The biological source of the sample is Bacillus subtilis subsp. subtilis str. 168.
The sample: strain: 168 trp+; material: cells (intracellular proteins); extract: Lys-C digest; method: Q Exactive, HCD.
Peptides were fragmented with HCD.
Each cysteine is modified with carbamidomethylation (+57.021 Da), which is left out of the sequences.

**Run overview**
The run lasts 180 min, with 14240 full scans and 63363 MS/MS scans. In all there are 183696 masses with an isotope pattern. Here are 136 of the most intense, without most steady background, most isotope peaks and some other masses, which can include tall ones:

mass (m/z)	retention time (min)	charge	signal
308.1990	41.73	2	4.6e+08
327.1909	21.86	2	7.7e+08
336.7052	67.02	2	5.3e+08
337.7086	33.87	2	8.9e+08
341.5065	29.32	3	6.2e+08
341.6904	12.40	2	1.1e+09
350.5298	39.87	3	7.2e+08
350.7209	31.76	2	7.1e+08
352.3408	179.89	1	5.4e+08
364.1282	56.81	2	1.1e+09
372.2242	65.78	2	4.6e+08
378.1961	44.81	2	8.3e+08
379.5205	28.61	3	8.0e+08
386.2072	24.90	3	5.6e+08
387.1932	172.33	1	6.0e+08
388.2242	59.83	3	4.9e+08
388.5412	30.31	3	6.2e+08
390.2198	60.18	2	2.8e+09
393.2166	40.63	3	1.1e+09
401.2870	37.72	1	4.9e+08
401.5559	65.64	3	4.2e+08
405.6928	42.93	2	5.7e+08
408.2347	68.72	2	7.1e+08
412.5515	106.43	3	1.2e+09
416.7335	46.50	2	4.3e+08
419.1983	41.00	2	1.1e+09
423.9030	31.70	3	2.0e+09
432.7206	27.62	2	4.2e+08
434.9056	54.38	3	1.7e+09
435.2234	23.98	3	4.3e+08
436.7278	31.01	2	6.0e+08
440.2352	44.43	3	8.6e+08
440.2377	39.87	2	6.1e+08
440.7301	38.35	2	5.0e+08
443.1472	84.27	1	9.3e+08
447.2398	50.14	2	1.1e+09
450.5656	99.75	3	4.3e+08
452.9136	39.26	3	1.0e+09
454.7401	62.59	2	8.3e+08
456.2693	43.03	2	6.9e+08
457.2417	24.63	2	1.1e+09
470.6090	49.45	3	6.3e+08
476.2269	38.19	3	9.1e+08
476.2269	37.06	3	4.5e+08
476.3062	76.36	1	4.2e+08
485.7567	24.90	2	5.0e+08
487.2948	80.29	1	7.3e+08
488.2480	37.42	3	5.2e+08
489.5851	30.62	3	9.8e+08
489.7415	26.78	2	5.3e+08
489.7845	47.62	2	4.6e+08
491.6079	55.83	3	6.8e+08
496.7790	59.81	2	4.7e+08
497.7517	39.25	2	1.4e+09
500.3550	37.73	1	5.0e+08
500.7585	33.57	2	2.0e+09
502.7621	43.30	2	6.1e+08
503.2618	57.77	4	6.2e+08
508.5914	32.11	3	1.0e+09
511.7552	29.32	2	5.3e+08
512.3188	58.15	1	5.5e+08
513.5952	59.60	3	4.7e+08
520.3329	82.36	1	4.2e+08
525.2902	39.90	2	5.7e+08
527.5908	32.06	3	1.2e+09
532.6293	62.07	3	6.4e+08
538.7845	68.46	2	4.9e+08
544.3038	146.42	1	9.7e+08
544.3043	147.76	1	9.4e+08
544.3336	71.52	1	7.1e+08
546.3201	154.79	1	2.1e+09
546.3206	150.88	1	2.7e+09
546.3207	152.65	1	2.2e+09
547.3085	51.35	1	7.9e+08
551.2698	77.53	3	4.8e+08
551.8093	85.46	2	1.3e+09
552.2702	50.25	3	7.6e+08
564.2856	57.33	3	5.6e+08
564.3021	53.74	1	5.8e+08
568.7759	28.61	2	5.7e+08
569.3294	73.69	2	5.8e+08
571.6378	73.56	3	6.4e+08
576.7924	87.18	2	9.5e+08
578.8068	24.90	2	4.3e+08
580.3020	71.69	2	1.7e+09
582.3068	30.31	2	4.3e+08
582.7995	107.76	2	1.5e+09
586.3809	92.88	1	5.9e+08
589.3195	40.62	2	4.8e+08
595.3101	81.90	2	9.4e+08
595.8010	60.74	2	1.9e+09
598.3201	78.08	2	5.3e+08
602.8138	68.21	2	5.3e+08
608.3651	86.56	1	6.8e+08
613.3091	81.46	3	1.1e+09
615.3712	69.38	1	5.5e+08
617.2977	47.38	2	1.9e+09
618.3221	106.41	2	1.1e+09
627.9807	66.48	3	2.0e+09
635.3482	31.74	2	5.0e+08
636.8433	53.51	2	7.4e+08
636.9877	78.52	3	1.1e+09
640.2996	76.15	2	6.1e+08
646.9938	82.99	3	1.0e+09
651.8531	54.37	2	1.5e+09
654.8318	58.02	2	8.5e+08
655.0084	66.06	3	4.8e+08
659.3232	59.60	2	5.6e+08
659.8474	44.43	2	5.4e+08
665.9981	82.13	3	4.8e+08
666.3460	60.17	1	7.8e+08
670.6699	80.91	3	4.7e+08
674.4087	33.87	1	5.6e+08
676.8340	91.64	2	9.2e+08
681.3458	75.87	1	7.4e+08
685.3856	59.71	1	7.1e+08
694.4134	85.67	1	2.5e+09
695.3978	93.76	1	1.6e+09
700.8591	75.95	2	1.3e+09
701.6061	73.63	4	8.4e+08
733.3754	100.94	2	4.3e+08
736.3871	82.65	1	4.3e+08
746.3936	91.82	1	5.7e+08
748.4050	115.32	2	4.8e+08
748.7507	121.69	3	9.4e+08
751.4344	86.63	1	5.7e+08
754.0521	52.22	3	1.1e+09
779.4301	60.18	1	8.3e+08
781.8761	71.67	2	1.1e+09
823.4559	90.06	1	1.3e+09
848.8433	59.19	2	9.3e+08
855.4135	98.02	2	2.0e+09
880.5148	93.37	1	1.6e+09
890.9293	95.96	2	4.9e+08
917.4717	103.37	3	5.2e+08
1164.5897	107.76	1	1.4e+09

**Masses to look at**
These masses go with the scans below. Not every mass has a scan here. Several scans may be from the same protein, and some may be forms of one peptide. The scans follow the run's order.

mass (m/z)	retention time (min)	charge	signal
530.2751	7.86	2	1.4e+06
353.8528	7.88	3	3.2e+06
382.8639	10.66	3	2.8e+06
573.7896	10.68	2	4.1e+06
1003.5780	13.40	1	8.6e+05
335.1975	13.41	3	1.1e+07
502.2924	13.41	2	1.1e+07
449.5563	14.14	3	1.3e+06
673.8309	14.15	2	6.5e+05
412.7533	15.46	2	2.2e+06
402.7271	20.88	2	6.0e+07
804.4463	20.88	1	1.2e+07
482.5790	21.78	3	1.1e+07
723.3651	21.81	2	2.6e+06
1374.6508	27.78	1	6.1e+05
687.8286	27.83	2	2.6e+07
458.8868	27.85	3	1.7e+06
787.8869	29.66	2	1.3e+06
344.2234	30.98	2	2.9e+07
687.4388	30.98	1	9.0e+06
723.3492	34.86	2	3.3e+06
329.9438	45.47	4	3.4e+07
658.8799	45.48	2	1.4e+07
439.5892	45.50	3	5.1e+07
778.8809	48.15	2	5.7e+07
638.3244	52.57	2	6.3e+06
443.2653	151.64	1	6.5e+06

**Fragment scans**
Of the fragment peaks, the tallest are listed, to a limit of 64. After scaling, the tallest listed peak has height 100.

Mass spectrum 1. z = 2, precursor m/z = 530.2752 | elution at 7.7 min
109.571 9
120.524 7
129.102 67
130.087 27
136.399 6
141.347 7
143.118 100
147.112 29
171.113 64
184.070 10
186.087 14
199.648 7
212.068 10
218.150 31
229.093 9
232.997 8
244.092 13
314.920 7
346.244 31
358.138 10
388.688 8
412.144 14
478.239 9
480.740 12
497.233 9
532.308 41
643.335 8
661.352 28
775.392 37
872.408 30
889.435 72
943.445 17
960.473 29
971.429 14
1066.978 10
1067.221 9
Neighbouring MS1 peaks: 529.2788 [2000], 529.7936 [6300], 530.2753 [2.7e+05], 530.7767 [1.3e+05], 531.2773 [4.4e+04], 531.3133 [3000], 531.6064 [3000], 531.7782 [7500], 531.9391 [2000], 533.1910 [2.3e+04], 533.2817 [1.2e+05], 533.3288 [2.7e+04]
Labelled peaks: 143.118 = a2, 889.435 = y8, 129.102 = y1-H2O, 171.113 = b2, 532.308 = y5, 775.392 = y7, 346.244 = y3, 218.150 = y2, 872.408 = y8-NH3, 960.473 = y9, 147.112 = y1, 661.352 = y6, 130.087 = y1-NH3, 943.445 = y9-NH3, 186.087 = internal-AN, 244.092 = internal-NE, 480.740 = y9²⁺, 358.138 = internal-NNE, 229.093 = internal-NN, 643.335 = y6-H2O
Likeliest peptide: VANNEADKAK 0.99
Source protein: Small ribosomal subunit protein bS20 (rpsT, P21477)

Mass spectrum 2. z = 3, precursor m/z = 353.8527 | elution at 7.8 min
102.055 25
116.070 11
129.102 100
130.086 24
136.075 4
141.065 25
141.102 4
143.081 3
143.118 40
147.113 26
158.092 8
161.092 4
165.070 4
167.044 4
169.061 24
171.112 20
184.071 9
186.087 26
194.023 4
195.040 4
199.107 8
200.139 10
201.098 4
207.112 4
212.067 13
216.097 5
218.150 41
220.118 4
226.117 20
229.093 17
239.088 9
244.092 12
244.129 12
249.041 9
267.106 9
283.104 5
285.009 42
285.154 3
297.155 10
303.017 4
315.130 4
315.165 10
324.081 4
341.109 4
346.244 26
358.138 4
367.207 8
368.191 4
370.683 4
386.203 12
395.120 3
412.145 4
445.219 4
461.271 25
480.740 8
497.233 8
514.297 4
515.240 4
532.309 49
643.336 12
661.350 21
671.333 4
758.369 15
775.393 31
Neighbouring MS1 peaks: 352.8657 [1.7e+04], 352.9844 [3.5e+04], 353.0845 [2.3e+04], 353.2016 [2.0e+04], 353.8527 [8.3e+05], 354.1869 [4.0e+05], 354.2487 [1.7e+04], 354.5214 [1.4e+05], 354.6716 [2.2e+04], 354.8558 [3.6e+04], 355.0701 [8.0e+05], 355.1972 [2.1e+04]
Same neutral mass as scan 1, at another charge and at about the same time. The peaks in common include scan 1's b2, y1, y2, y3, y5, y6, y7 and y9²⁺.
Labelled peaks: 129.102 = y1-H2O, 532.309 = y5, 218.150 = y2, 143.118 = a2, 775.393 = y7, 147.113 = y1, 346.244 = y3, 461.271 = y4, 102.055 = immonium E, 130.086 = y1-NH3, 661.350 = y6, 171.112 = b2, 758.369 = y7-NH3, 643.336 = y6-H2O, 386.203 = internal-ADKA, 315.165 = internal-ADK, 200.139 = y2-H2O, 480.740 = y9²⁺, 315.130 = internal-NEA, 358.138 = internal-NNE, 514.297 = y5-H2O, 445.219 = y8²⁺, 285.154 = b3
Likeliest peptide: VANNEADKAK 0.99
Source protein: Small ribosomal subunit protein bS20 (rpsT, P21477)

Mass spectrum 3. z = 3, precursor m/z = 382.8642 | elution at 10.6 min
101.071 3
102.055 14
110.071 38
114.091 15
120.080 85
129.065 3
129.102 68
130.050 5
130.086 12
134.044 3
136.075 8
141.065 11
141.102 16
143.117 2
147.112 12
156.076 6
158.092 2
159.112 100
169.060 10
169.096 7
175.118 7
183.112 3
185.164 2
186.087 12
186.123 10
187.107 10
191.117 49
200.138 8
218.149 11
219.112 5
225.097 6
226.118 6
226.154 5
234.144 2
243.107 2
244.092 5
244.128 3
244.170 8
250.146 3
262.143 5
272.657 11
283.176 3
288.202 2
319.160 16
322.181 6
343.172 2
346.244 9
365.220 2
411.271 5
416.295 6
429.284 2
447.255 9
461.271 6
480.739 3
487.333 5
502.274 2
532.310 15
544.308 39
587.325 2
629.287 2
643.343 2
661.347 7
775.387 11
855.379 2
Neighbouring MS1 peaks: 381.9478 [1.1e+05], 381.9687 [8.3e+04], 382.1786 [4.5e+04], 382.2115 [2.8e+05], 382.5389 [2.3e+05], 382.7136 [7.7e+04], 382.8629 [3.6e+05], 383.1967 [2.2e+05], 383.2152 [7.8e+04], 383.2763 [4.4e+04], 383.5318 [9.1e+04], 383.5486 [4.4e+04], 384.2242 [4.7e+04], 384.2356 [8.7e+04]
Against scan 2, this peptide measures about 87.03 Da heavier. Recurring here: that scan's y1, y2, y3, y4, y5, y6, y7 and y9²⁺.
Labelled peaks: 159.112 = a2, 129.102 = y1-H2O, 532.310 = y5, 102.055 = immonium E, 147.112 = y1, 130.086 = y1-NH3, 775.387 = y7, 218.149 = y2, 187.107 = b2, 346.244 = y3, 200.138 = y2-H2O, 169.096 = b2-H2O, 661.347 = y6, 461.271 = y4, 480.739 = y9²⁺, 643.343 = y6-H2O
Likeliest peptide: SVANNEADKAK 0.99
Source protein: Small ribosomal subunit protein bS20 (rpsT, P21477)

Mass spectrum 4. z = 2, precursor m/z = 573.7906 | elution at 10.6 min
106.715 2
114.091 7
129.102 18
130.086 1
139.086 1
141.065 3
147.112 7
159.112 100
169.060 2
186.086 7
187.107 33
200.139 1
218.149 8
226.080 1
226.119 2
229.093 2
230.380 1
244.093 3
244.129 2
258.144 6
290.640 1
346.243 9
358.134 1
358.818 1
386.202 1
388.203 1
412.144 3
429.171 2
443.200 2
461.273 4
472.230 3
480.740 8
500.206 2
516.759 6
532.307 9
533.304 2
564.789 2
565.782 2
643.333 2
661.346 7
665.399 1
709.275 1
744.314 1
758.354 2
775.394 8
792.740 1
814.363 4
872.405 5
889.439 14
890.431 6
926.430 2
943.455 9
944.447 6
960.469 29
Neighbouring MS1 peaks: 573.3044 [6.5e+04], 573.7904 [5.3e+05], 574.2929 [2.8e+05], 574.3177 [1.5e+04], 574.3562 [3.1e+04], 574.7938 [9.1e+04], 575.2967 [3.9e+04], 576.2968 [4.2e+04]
Same neutral mass as scan 3, in a different charge state and at about the same time. Recurring here: scan 3's y1, y2, y3, y4, y5, y6, y7 and y9²⁺.
Labelled peaks: 159.112 = a2, 187.107 = b2, 960.469 = y9, 129.102 = y1-H2O, 889.439 = y8, 943.455 = y9-NH3, 532.307 = y5, 346.243 = y3, 480.740 = y9²⁺, 775.394 = y7, 218.149 = y2, 147.112 = y1, 186.086 = internal-AN, 661.346 = y6, 258.144 = b3, 872.405 = y8-NH3, 461.273 = y4, 472.230 = y9-NH3²⁺, 244.093 = internal-NE, 429.171 = internal-ANNE, 229.093 = internal-NN, 564.789 = p-H2O²⁺, 244.129 = internal-DK, 643.333 = y6-H2O, 758.354 = y7-NH3, 358.134 = internal-NNE, 200.139 = y2-H2O, 386.202 = internal-ADKA, 130.086 = y1-NH3, 388.203 = y7²⁺, 226.080 = internal-NE-H2O
Likeliest peptide: SVANNEADKAK 0.99
Source protein: Small ribosomal subunit protein bS20 (rpsT, P21477)

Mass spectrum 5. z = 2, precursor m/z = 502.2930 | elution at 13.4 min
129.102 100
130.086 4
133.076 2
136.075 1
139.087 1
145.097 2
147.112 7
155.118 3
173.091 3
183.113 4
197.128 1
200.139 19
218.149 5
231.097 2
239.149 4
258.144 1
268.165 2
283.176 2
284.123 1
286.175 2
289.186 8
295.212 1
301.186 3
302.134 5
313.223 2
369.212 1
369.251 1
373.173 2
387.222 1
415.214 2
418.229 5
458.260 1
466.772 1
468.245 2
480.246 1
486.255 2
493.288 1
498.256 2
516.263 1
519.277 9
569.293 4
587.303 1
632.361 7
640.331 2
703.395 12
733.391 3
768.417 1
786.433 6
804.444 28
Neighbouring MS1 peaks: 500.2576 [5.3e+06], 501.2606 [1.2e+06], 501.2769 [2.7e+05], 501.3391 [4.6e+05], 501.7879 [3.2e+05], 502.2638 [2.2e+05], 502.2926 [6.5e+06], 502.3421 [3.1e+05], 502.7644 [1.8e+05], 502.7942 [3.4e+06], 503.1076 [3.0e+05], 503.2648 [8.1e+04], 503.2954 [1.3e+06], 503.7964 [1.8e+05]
Labelled peaks: 129.102 = y1-H2O, 804.444 = y8, 200.139 = b2, 703.395 = y7, 519.277 = y5, 289.186 = y3, 632.361 = y6, 147.112 = y1, 786.433 = b8, 218.149 = y2, 302.134 = internal-TEA, 418.229 = y4, 130.086 = y1-NH3, 183.113 = b2-NH3, 173.091 = internal-TA, 301.186 = b3, 145.097 = internal-TA-CO, 373.173 = internal-TEAA, 231.097 = internal-TE, 286.175 = internal-TAL, 268.165 = internal-TAL-H2O, 283.176 = b3-H2O, 387.222 = internal-TALT, 493.288 = p-H2O²⁺, 768.417 = b8-H2O, 466.772 = y9²⁺, 284.123 = internal-TEA-H2O, 458.260 = y9-NH3²⁺
Likeliest peptide: AKTALTEAAK 0.99
Source protein: Small ribosomal subunit protein bS20 (rpsT, P21477)

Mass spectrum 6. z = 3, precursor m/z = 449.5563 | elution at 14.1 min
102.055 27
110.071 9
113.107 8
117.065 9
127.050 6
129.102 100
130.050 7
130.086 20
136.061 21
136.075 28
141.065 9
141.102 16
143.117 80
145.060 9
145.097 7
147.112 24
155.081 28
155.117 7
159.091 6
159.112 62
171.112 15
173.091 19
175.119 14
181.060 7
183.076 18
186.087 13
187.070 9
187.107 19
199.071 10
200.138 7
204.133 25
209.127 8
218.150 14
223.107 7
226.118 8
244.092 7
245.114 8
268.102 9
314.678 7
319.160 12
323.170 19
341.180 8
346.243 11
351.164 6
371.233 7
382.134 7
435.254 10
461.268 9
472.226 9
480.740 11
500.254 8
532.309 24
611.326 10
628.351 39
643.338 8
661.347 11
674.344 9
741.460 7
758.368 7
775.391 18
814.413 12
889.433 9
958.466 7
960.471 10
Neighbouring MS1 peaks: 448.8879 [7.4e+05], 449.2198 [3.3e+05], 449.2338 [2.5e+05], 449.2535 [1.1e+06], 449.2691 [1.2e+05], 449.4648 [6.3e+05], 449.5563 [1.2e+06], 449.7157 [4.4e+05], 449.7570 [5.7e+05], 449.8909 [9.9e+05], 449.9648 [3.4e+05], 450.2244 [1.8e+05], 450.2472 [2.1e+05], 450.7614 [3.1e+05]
Against scan 3, the neutral mass is about 200.08 Da heavier. The peaks in common include that scan's y1, y2, y3, y4, y5, y6, y7 and y9²⁺.
Labelled peaks: 129.102 = y1-H2O, 102.055 = a1, 532.309 = y5, 147.112 = y1, 130.086 = y1-NH3, 173.091 = a2, 183.076 = b2-H2O, 775.391 = y7, 218.150 = y2, 480.740 = y9²⁺, 346.243 = y3, 661.347 = y6, 960.471 = y9, 461.268 = y4, 889.433 = y8, 472.226 = y9-NH3²⁺, 643.338 = y6-H2O, 200.138 = y2-H2O, 758.368 = y7-NH3
Likeliest peptide: EASVANNEADKAK 0.99
Source protein: Small ribosomal subunit protein bS20 (rpsT, P21477)

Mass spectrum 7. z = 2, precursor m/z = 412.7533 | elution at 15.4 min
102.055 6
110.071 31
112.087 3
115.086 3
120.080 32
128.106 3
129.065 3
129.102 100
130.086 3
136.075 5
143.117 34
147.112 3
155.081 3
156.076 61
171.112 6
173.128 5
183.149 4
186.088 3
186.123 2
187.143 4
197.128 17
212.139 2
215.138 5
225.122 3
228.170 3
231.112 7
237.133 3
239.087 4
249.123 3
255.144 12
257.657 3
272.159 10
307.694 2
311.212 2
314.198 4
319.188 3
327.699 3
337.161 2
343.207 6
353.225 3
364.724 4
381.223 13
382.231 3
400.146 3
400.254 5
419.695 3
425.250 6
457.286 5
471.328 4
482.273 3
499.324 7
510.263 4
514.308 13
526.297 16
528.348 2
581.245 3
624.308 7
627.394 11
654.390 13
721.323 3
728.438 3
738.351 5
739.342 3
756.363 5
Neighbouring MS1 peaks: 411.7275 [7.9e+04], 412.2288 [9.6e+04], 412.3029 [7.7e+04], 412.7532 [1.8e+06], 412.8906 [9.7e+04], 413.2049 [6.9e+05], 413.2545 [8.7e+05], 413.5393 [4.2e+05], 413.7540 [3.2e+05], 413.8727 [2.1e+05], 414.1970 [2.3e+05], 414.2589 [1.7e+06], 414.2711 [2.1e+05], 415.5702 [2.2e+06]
Labelled peaks: 156.076 = y1, 143.117 = a2, 110.071 = immonium H, 526.297 = y5, 654.390 = y6, 255.144 = y2, 272.159 = internal-TGL, 171.112 = b2, 425.250 = y4, 400.254 = b4, 319.188 = y6-NH3²⁺, 327.699 = y6²⁺, 237.133 = y2-H2O
Likeliest peptide: AVKTGLVH 0.98
Source protein: Small ribosomal subunit protein bS20 (rpsT, P21477)

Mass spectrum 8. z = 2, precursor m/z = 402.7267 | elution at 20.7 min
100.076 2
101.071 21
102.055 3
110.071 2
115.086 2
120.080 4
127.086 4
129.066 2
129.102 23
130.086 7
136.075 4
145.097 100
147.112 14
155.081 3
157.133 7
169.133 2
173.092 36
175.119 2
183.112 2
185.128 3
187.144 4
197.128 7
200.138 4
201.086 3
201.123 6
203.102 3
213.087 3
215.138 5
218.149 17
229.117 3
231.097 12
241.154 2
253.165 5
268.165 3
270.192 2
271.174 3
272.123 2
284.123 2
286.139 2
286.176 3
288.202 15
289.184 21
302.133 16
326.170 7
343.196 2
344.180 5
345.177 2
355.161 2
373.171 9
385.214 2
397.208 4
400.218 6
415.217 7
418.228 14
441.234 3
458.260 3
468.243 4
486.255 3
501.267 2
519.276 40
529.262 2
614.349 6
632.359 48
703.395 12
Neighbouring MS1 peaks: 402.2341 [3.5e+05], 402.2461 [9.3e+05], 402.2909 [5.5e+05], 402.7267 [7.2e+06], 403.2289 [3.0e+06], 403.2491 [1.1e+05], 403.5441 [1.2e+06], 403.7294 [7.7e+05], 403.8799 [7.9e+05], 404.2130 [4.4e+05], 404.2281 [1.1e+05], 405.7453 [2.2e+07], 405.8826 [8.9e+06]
Compared with scan 5, this peptide measures about 199.13 Da lighter. The peaks in common include that scan's y1, y2, y3, y4, y5, y6 and y7.
Labelled peaks: 145.097 = a2, 632.359 = y6, 519.276 = y5, 173.092 = b2, 129.102 = y1-H2O, 289.184 = y3, 218.149 = y2, 302.133 = internal-TEA, 147.112 = y1, 418.228 = y4, 231.097 = internal-TE, 703.395 = y7, 373.171 = internal-TEAA, 415.217 = internal-ALTE, 130.086 = y1-NH3, 197.128 = internal-LT-H2O, 157.133 = internal-AL-CO, 326.170 = internal-LTE-H2O, 614.349 = y6-H2O, 400.218 = y4-H2O, 201.123 = y2-NH3, 215.138 = internal-LT, 344.180 = internal-LTE, 187.144 = internal-LT-CO, 200.138 = y2-H2O, 203.102 = internal-TE-CO, 271.174 = y3-H2O, 155.081 = b2-H2O, 201.086 = internal-EA, 102.055 = immonium E, 286.176 = b3, 268.165 = b3-H2O, 185.128 = internal-AL, 213.087 = internal-TE-H2O, 343.196 = y7-H2O²⁺, 272.123 = internal-EAA, 501.267 = y5-H2O, 284.123 = internal-TEA-H2O
Likeliest peptide: TALTEAAK 0.99
Source protein: Small ribosomal subunit protein bS20 (rpsT, P21477)

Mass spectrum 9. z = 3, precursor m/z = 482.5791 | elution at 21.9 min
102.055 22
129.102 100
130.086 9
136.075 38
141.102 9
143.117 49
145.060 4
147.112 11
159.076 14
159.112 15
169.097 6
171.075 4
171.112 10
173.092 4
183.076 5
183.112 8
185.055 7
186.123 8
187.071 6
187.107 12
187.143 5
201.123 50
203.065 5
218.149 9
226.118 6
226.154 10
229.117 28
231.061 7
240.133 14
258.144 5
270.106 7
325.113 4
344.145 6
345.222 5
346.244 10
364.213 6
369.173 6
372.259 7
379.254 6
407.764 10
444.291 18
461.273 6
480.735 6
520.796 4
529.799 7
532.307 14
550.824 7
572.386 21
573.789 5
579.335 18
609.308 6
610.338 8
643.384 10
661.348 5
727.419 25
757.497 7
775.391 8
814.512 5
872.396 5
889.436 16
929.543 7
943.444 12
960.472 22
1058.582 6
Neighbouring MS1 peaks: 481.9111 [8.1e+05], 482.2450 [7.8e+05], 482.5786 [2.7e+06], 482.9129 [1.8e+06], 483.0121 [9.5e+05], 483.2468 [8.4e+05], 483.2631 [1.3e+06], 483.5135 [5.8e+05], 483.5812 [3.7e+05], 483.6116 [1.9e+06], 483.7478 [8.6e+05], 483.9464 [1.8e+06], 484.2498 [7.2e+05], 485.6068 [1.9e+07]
Relative to scan 6, this peptide measures about 99.07 Da heavier. Recurring here: that scan's y3, y4, y5, y6, y7, y8, y9 and y9²⁺.
Labelled peaks: 129.102 = y1-H2O, 201.123 = a2, 229.117 = b2, 960.472 = y9, 102.055 = immonium E, 889.436 = y8, 532.307 = y5, 943.444 = y9-NH3, 147.112 = y1, 346.244 = y3, 218.149 = y2, 130.086 = y1-NH3, 775.391 = y7, 369.173 = b4-H2O, 609.308 = y12²⁺, 461.273 = y4, 480.735 = y9²⁺, 258.144 = y5-NH3²⁺, 661.348 = y6, 573.789 = y11²⁺
Likeliest peptide: VEASVANNEADKAK 0.99
Source protein: Small ribosomal subunit protein bS20 (rpsT, P21477)

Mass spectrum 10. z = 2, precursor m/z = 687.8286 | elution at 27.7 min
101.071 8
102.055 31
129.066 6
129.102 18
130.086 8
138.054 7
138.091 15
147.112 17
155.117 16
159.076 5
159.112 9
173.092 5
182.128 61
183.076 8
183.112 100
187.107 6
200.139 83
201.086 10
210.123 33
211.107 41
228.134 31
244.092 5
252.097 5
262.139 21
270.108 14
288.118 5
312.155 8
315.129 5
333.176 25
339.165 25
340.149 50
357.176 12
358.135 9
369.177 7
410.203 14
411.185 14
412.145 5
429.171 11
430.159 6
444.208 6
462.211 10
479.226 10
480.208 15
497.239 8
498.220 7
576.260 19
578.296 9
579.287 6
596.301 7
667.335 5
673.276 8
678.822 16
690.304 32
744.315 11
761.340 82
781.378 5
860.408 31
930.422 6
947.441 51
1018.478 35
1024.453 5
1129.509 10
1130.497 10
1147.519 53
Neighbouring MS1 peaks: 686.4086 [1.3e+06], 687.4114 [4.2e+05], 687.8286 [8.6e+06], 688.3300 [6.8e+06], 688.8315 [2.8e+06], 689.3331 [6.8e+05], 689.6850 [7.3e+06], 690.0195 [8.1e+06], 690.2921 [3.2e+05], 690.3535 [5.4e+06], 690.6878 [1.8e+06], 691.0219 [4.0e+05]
Labelled peaks: 200.139 = a2, 761.340 = y7, 1147.519 = y11, 947.441 = y9, 340.149 = b3-NH3, 211.107 = b2-NH3, 1018.478 = y10, 210.123 = b2-H2O, 690.304 = y6, 102.055 = immonium E, 860.408 = y8, 228.134 = b2, 339.165 = b3-H2O, 333.176 = y3, 262.139 = y2, 576.260 = y5, 129.102 = y1-H2O, 147.112 = y1, 678.822 = p-H2O²⁺, 410.203 = b4-H2O, 270.108 = internal-EAS-H2O, 411.185 = b4-NH3, 357.176 = b3, 429.171 = internal-ANNE, 744.315 = y7-NH3, 201.086 = internal-EA, 1129.509 = y11-H2O, 1130.497 = y11-NH3, 159.112 = internal-SV-CO, 358.135 = internal-NNE, 497.239 = b5-H2O, 101.071 = a1, 130.086 = y1-NH3, 673.276 = y6-NH3, 183.076 = internal-EA-H2O, 498.220 = b5-NH3, 596.301 = b6-H2O, 444.208 = y4-H2O, 930.422 = y9-NH3, 187.107 = internal-SV, 244.092 = internal-NE, 288.118 = internal-EAS, 781.378 = b8-H2O, 667.335 = b7-H2O, 159.076 = internal-AS, 315.129 = internal-NEA, 173.092 = internal-EA-CO
Likeliest peptide: QVEASVANNEADK 0.99
Source protein: Small ribosomal subunit protein bS20 (rpsT, P21477)

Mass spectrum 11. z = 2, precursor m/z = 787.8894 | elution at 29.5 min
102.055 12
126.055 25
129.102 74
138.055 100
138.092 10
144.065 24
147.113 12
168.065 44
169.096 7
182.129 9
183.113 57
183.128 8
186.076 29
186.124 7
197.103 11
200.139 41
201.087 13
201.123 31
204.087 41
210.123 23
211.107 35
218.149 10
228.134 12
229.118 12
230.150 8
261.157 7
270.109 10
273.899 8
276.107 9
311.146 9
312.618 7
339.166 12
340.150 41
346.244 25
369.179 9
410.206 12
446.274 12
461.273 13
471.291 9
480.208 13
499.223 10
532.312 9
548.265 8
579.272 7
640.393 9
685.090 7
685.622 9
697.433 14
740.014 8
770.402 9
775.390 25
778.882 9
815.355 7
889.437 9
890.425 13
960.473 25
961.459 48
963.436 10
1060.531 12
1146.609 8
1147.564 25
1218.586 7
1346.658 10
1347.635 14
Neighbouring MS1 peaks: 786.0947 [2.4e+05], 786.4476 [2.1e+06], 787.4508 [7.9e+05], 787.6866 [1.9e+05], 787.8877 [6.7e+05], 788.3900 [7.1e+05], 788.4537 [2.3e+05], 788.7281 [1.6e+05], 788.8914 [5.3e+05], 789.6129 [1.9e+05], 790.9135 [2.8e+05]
Relative to scan 9, the neutral mass is about 129.05 Da heavier. The peaks in common include scan 9's y1, y2, y3, y4, y5 and y7.
Labelled peaks: 129.102 = y1-H2O, 961.459 = y9, 340.150 = b3-NH3, 200.139 = a2, 211.107 = b2-NH3, 201.123 = y2-NH3, 775.390 = y7, 346.244 = y3, 1147.564 = y11, 210.123 = b2-H2O, 1347.635 = y13, 890.425 = y8, 461.273 = y4, 410.206 = b4-H2O, 228.134 = b2, 102.055 = immonium E, 339.166 = b3-H2O, 147.113 = y1, 1060.531 = y10, 218.149 = y2, 778.882 = p-H2O²⁺, 532.312 = y5, 1218.586 = y12
Likeliest peptide: QVEASVAN[Deamidated]NEADKAK 0.95
Source protein: Small ribosomal subunit protein bS20 (rpsT, P21477)

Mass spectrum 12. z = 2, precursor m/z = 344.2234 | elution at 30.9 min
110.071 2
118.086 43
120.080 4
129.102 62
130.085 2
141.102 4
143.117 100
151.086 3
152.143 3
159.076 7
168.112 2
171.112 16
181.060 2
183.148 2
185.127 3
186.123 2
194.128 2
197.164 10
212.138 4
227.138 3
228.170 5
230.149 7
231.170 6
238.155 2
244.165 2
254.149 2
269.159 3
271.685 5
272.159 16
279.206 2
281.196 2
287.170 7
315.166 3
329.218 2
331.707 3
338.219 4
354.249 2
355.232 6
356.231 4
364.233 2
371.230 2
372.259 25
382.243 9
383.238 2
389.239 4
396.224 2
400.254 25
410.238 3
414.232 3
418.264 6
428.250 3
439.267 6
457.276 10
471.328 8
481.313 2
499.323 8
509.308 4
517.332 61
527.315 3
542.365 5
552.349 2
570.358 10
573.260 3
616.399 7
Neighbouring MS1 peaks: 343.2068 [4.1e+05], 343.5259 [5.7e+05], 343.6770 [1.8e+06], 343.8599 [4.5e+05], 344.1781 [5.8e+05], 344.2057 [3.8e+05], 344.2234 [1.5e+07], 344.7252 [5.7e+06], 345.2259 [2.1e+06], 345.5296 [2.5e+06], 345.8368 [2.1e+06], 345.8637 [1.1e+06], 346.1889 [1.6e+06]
Against scan 7, the neutral mass is about 137.06 Da lighter. Shared peaks include scan 7's b2 and b4. Moved by the same mass: scan 7's y2 to 118.086 (y1 here), y5 to 389.239 (y4 here), y6 to 517.332 (y5 here).
Labelled peaks: 143.117 = a2, 517.332 = y5, 118.086 = y1, 400.254 = b4, 372.259 = a4, 272.159 = internal-TGL, 171.112 = b2, 457.276 = b5, 570.358 = b6, 382.243 = b4-H2O, 499.323 = y5-H2O, 159.076 = internal-TG, 287.170 = internal-KTG, 230.149 = internal-KT, 616.399 = y6, 231.170 = y2, 439.267 = b5-H2O, 228.170 = internal-VK, 542.365 = a6, 212.138 = internal-KT-H2O, 389.239 = y4, 269.159 = internal-KTG-H2O, 329.218 = internal-VKT, 552.349 = b6-H2O, 371.230 = y4-H2O, 281.196 = b3-H2O, 254.149 = internal-TGL-H2O
Likeliest peptide: AVKTGLV 0.99
Source protein: Small ribosomal subunit protein bS20 (rpsT, P21477)

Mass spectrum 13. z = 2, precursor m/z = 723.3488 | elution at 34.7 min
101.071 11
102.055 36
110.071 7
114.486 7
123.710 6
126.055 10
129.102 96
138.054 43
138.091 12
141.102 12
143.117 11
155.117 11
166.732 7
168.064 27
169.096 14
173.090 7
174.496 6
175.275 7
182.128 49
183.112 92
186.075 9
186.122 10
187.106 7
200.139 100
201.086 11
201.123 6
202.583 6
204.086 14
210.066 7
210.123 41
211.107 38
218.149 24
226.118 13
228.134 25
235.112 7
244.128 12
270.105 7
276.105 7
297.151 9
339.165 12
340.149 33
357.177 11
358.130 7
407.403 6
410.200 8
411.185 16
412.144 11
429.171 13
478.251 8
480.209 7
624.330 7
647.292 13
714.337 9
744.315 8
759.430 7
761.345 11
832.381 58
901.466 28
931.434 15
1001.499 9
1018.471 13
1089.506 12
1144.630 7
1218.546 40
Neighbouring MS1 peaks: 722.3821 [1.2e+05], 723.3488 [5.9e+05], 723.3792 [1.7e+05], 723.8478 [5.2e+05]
Compared with scan 10, this peptide measures about 71.04 Da heavier. The peaks in common include scan 10's b2 and b3. Shifted by that mass: that scan's y1 to 218.149 (y2 here), y5 to 647.292 (y6 here), y6 to 761.345 (y7 here), y7 to 832.381 (y8 here), y8 to 931.434 (y9 here).
Labelled peaks: 200.139 = a2, 832.381 = y8, 210.123 = b2-H2O, 1218.546 = y12, 211.107 = b2-NH3, 102.055 = immonium E, 340.149 = b3-NH3, 228.134 = b2, 218.149 = y2, 411.185 = b4-NH3, 931.434 = y9, 169.096 = internal-SV-H2O, 647.292 = y6, 1018.471 = y10, 429.171 = internal-ANNE, 339.165 = b3-H2O, 1089.506 = y11, 244.128 = internal-DK, 201.086 = internal-EA, 101.071 = a1, 761.345 = y7, 357.177 = b3, 714.337 = p-H2O²⁺, 744.315 = y7-NH3, 410.200 = b4-H2O, 173.090 = internal-EA-CO, 187.106 = internal-SV, 201.123 = y2-NH3
Likeliest peptide: QVEASVANNEADKA 0.99
Source protein: Small ribosomal subunit protein bS20 (rpsT, P21477)

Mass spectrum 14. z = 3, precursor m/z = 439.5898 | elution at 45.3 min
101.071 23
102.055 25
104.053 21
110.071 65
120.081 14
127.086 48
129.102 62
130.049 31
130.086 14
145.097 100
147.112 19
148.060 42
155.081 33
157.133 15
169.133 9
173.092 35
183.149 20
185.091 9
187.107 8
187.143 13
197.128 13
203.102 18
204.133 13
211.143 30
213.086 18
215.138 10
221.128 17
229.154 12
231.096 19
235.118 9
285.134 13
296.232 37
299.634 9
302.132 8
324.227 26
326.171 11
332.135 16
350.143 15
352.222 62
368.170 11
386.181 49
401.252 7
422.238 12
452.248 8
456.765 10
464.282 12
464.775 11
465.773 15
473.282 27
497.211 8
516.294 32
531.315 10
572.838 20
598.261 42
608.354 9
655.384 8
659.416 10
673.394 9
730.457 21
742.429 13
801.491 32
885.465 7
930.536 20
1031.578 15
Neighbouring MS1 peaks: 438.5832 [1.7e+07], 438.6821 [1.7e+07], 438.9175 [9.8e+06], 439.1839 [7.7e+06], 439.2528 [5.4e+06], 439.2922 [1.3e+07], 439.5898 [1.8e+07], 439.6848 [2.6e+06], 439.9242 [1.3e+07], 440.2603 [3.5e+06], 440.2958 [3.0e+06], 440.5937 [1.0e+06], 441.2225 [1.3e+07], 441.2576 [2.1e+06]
Relative to scan 8, the neutral mass is about 512.31 Da heavier. Recurring here: scan 8's b2 and y1. Moved by the same mass: that scan's y2 to 730.457 (y6 here), y3 to 801.491 (y7 here), y4 to 930.536 (y8 here), y5 to 1031.578 (y9 here).
Labelled peaks: 145.097 = a2, 129.102 = y1-H2O, 173.092 = b2, 155.081 = b2-H2O, 801.491 = y7, 516.294 = y9²⁺, 102.055 = immonium E, 730.457 = y6, 930.536 = y8, 572.838 = y10²⁺, 147.112 = y1, 1031.578 = y9, 465.773 = y8²⁺, 130.086 = y1-NH3, 659.416 = y5, 531.315 = y4, 456.765 = y8-H2O²⁺, 608.354 = y11²⁺, 302.132 = internal-TEA, 401.252 = y7²⁺
Likeliest peptide: TALTEAAKRIDK 0.99
Source protein: Small ribosomal subunit protein bS20 (rpsT, P21477)

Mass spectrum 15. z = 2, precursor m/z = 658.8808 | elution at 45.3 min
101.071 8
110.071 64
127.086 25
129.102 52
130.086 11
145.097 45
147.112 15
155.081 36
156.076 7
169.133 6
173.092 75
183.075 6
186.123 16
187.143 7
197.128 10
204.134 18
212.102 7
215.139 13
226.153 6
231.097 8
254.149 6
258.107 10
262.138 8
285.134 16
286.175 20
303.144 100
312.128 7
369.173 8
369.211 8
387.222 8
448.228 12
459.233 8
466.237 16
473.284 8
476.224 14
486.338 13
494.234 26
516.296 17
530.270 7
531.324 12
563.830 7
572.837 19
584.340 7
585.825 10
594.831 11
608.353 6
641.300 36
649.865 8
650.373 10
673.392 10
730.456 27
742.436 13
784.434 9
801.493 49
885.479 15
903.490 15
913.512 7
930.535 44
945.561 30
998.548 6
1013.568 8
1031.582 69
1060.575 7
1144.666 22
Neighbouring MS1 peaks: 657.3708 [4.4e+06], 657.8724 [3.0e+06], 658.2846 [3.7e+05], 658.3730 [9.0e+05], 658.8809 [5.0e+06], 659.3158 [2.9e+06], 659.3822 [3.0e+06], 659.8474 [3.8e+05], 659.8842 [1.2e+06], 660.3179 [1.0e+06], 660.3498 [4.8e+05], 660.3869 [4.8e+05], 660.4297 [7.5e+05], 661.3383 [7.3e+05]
The same neutral mass as scan 14, at another charge and at about the same time. Shared peaks include scan 14's y4, y6, y7, y8, y9, y9²⁺, y10²⁺ and y11²⁺.
Labelled peaks: 173.092 = b2, 1031.582 = y9, 129.102 = y1-H2O, 801.493 = y7, 145.097 = a2, 930.535 = y8, 155.081 = b2-H2O, 730.456 = y6, 1144.666 = y10, 286.175 = b3, 572.837 = y10²⁺, 516.296 = y9²⁺, 147.112 = y1, 215.139 = internal-LT, 531.324 = y4, 130.086 = y1-NH3, 585.825 = b11²⁺, 197.128 = internal-LT-H2O, 231.097 = internal-TE, 387.222 = b4, 369.211 = b4-H2O, 262.138 = y2, 1013.568 = y9-H2O, 913.512 = y8-NH3, 563.830 = y10-H2O²⁺, 187.143 = internal-LT-CO, 608.353 = y11²⁺
Likeliest peptide: TALTEAAKRIDK 0.99
Source protein: Small ribosomal subunit protein bS20 (rpsT, P21477)

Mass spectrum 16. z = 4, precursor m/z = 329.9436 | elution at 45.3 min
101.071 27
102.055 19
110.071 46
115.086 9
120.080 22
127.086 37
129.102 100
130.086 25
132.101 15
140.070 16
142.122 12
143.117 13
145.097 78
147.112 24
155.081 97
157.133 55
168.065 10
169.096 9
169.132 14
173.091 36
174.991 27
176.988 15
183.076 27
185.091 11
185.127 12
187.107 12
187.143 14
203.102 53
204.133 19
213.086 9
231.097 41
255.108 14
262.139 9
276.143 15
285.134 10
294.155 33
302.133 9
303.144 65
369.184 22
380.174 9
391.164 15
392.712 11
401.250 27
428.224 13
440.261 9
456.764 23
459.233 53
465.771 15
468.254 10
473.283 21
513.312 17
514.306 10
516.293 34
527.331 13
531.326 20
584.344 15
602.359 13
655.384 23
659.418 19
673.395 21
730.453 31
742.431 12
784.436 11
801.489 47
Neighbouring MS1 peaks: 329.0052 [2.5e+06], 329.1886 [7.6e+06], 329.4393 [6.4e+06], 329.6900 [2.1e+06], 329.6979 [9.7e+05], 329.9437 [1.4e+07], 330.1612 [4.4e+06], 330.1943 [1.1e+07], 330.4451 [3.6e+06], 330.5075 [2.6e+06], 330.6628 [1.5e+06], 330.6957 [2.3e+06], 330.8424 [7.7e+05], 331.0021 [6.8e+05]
Same neutral mass as scan 15, in a different charge state and at about the same time. Shared peaks include scan 15's b2, y1, y2, y4, y6, y7 and y9²⁺.
Labelled peaks: 129.102 = y1-H2O, 155.081 = b2-H2O, 145.097 = a2, 801.489 = y7, 173.091 = b2, 516.293 = y9²⁺, 730.453 = y6, 401.250 = y7²⁺, 130.086 = y1-NH3, 147.112 = y1, 456.764 = y8-H2O²⁺, 531.326 = y4, 102.055 = immonium E, 659.418 = y5, 513.312 = y4-H2O, 465.771 = y8²⁺, 262.139 = y2, 302.133 = internal-TEA
Likeliest peptide: TALTEAAKRIDK 0.99
Source protein: Small ribosomal subunit protein bS20 (rpsT, P21477)

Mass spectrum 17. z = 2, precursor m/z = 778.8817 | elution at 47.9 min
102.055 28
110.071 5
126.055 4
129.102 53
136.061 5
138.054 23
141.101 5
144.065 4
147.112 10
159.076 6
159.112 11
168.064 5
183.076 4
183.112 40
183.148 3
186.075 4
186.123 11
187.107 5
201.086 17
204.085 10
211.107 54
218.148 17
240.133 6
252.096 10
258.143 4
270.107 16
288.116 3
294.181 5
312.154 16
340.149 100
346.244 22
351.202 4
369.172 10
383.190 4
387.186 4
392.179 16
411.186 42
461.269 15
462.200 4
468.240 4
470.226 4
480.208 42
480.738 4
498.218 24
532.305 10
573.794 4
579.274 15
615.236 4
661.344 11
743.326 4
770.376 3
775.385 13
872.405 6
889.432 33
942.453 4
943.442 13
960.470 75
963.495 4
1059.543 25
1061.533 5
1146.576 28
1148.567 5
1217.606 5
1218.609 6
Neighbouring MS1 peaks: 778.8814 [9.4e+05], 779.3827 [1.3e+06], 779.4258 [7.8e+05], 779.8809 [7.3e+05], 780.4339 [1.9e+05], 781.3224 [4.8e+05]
Against scan 11, this peptide measures about 18.02 Da lighter. Recurring here: scan 11's y1, y2, y3, y4, y5 and y7.
Labelled peaks: 340.149 = b3, 960.470 = y9, 211.107 = b2, 129.102 = y1-H2O, 480.208 = b5-H2O, 411.186 = b4, 183.112 = a2, 889.432 = y8, 102.055 = immonium E, 1146.576 = y11, 1059.543 = y10, 498.218 = b5, 346.244 = y3, 201.086 = internal-EA, 218.148 = y2, 270.107 = internal-EAS-H2O, 312.154 = a3, 579.274 = b6-H2O, 461.269 = y4, 943.442 = y9-NH3, 775.385 = y7, 661.344 = y6, 159.112 = internal-SV-CO, 532.305 = y5, 147.112 = y1, 159.076 = internal-AS, 872.405 = y8-NH3, 240.133 = internal-ASV-H2O, 1218.609 = y12 M+1, 187.107 = internal-SV, 1217.606 = y12, 387.186 = internal-VEAS, 183.076 = internal-EA-H2O, 258.143 = internal-ASV, 942.453 = y9-H2O, 480.738 = y9²⁺, 470.226 = a5, 573.794 = y11²⁺, 383.190 = a4, 288.116 = internal-EAS
Likeliest peptide: [Gln->pyro-Glu]-QVEASVANNEADKAK 0.99
Source protein: Small ribosomal subunit protein bS20 (rpsT, P21477)

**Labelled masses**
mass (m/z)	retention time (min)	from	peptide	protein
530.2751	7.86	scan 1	VANNEADKAK	rpsT
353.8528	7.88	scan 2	VANNEADKAK	rpsT
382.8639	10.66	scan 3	SVANNEADKAK	rpsT
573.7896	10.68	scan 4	SVANNEADKAK	rpsT
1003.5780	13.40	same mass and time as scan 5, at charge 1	AKTALTEAAK	rpsT
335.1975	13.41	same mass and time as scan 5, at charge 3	AKTALTEAAK	rpsT
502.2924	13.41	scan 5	AKTALTEAAK	rpsT
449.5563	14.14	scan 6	EASVANNEADKAK	rpsT
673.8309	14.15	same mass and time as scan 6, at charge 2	EASVANNEADKAK	rpsT
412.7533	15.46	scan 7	AVKTGLVH	rpsT
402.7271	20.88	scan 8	TALTEAAK	rpsT
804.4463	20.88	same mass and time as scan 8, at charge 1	TALTEAAK	rpsT
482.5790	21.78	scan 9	VEASVANNEADKAK	rpsT
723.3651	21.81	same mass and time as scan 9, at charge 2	VEASVANNEADKAK	rpsT
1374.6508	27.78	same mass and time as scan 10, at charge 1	QVEASVANNEADK	rpsT
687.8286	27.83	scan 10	QVEASVANNEADK	rpsT
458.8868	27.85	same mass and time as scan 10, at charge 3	QVEASVANNEADK	rpsT
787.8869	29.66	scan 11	QVEASVAN[Deamidated]NEADKAK	rpsT
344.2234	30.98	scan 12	AVKTGLV	rpsT
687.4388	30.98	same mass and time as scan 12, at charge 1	AVKTGLV	rpsT
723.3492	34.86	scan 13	QVEASVANNEADKA	rpsT
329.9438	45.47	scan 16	TALTEAAKRIDK	rpsT
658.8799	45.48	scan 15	TALTEAAKRIDK	rpsT
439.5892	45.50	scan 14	TALTEAAKRIDK	rpsT
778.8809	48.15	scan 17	[Gln->pyro-Glu]-QVEASVANNEADKAK	rpsT
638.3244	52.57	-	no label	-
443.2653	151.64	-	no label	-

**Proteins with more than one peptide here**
- Scans 1, 2, 3, 4, 5, 6, 7, 8, 9, 10, 11, 12, 13, 14, 15, 16 and 17: 12 peptides of Small ribosomal subunit protein bS20 (rpsT, P21477). These scans cover residues 34-68 of its 88 residues.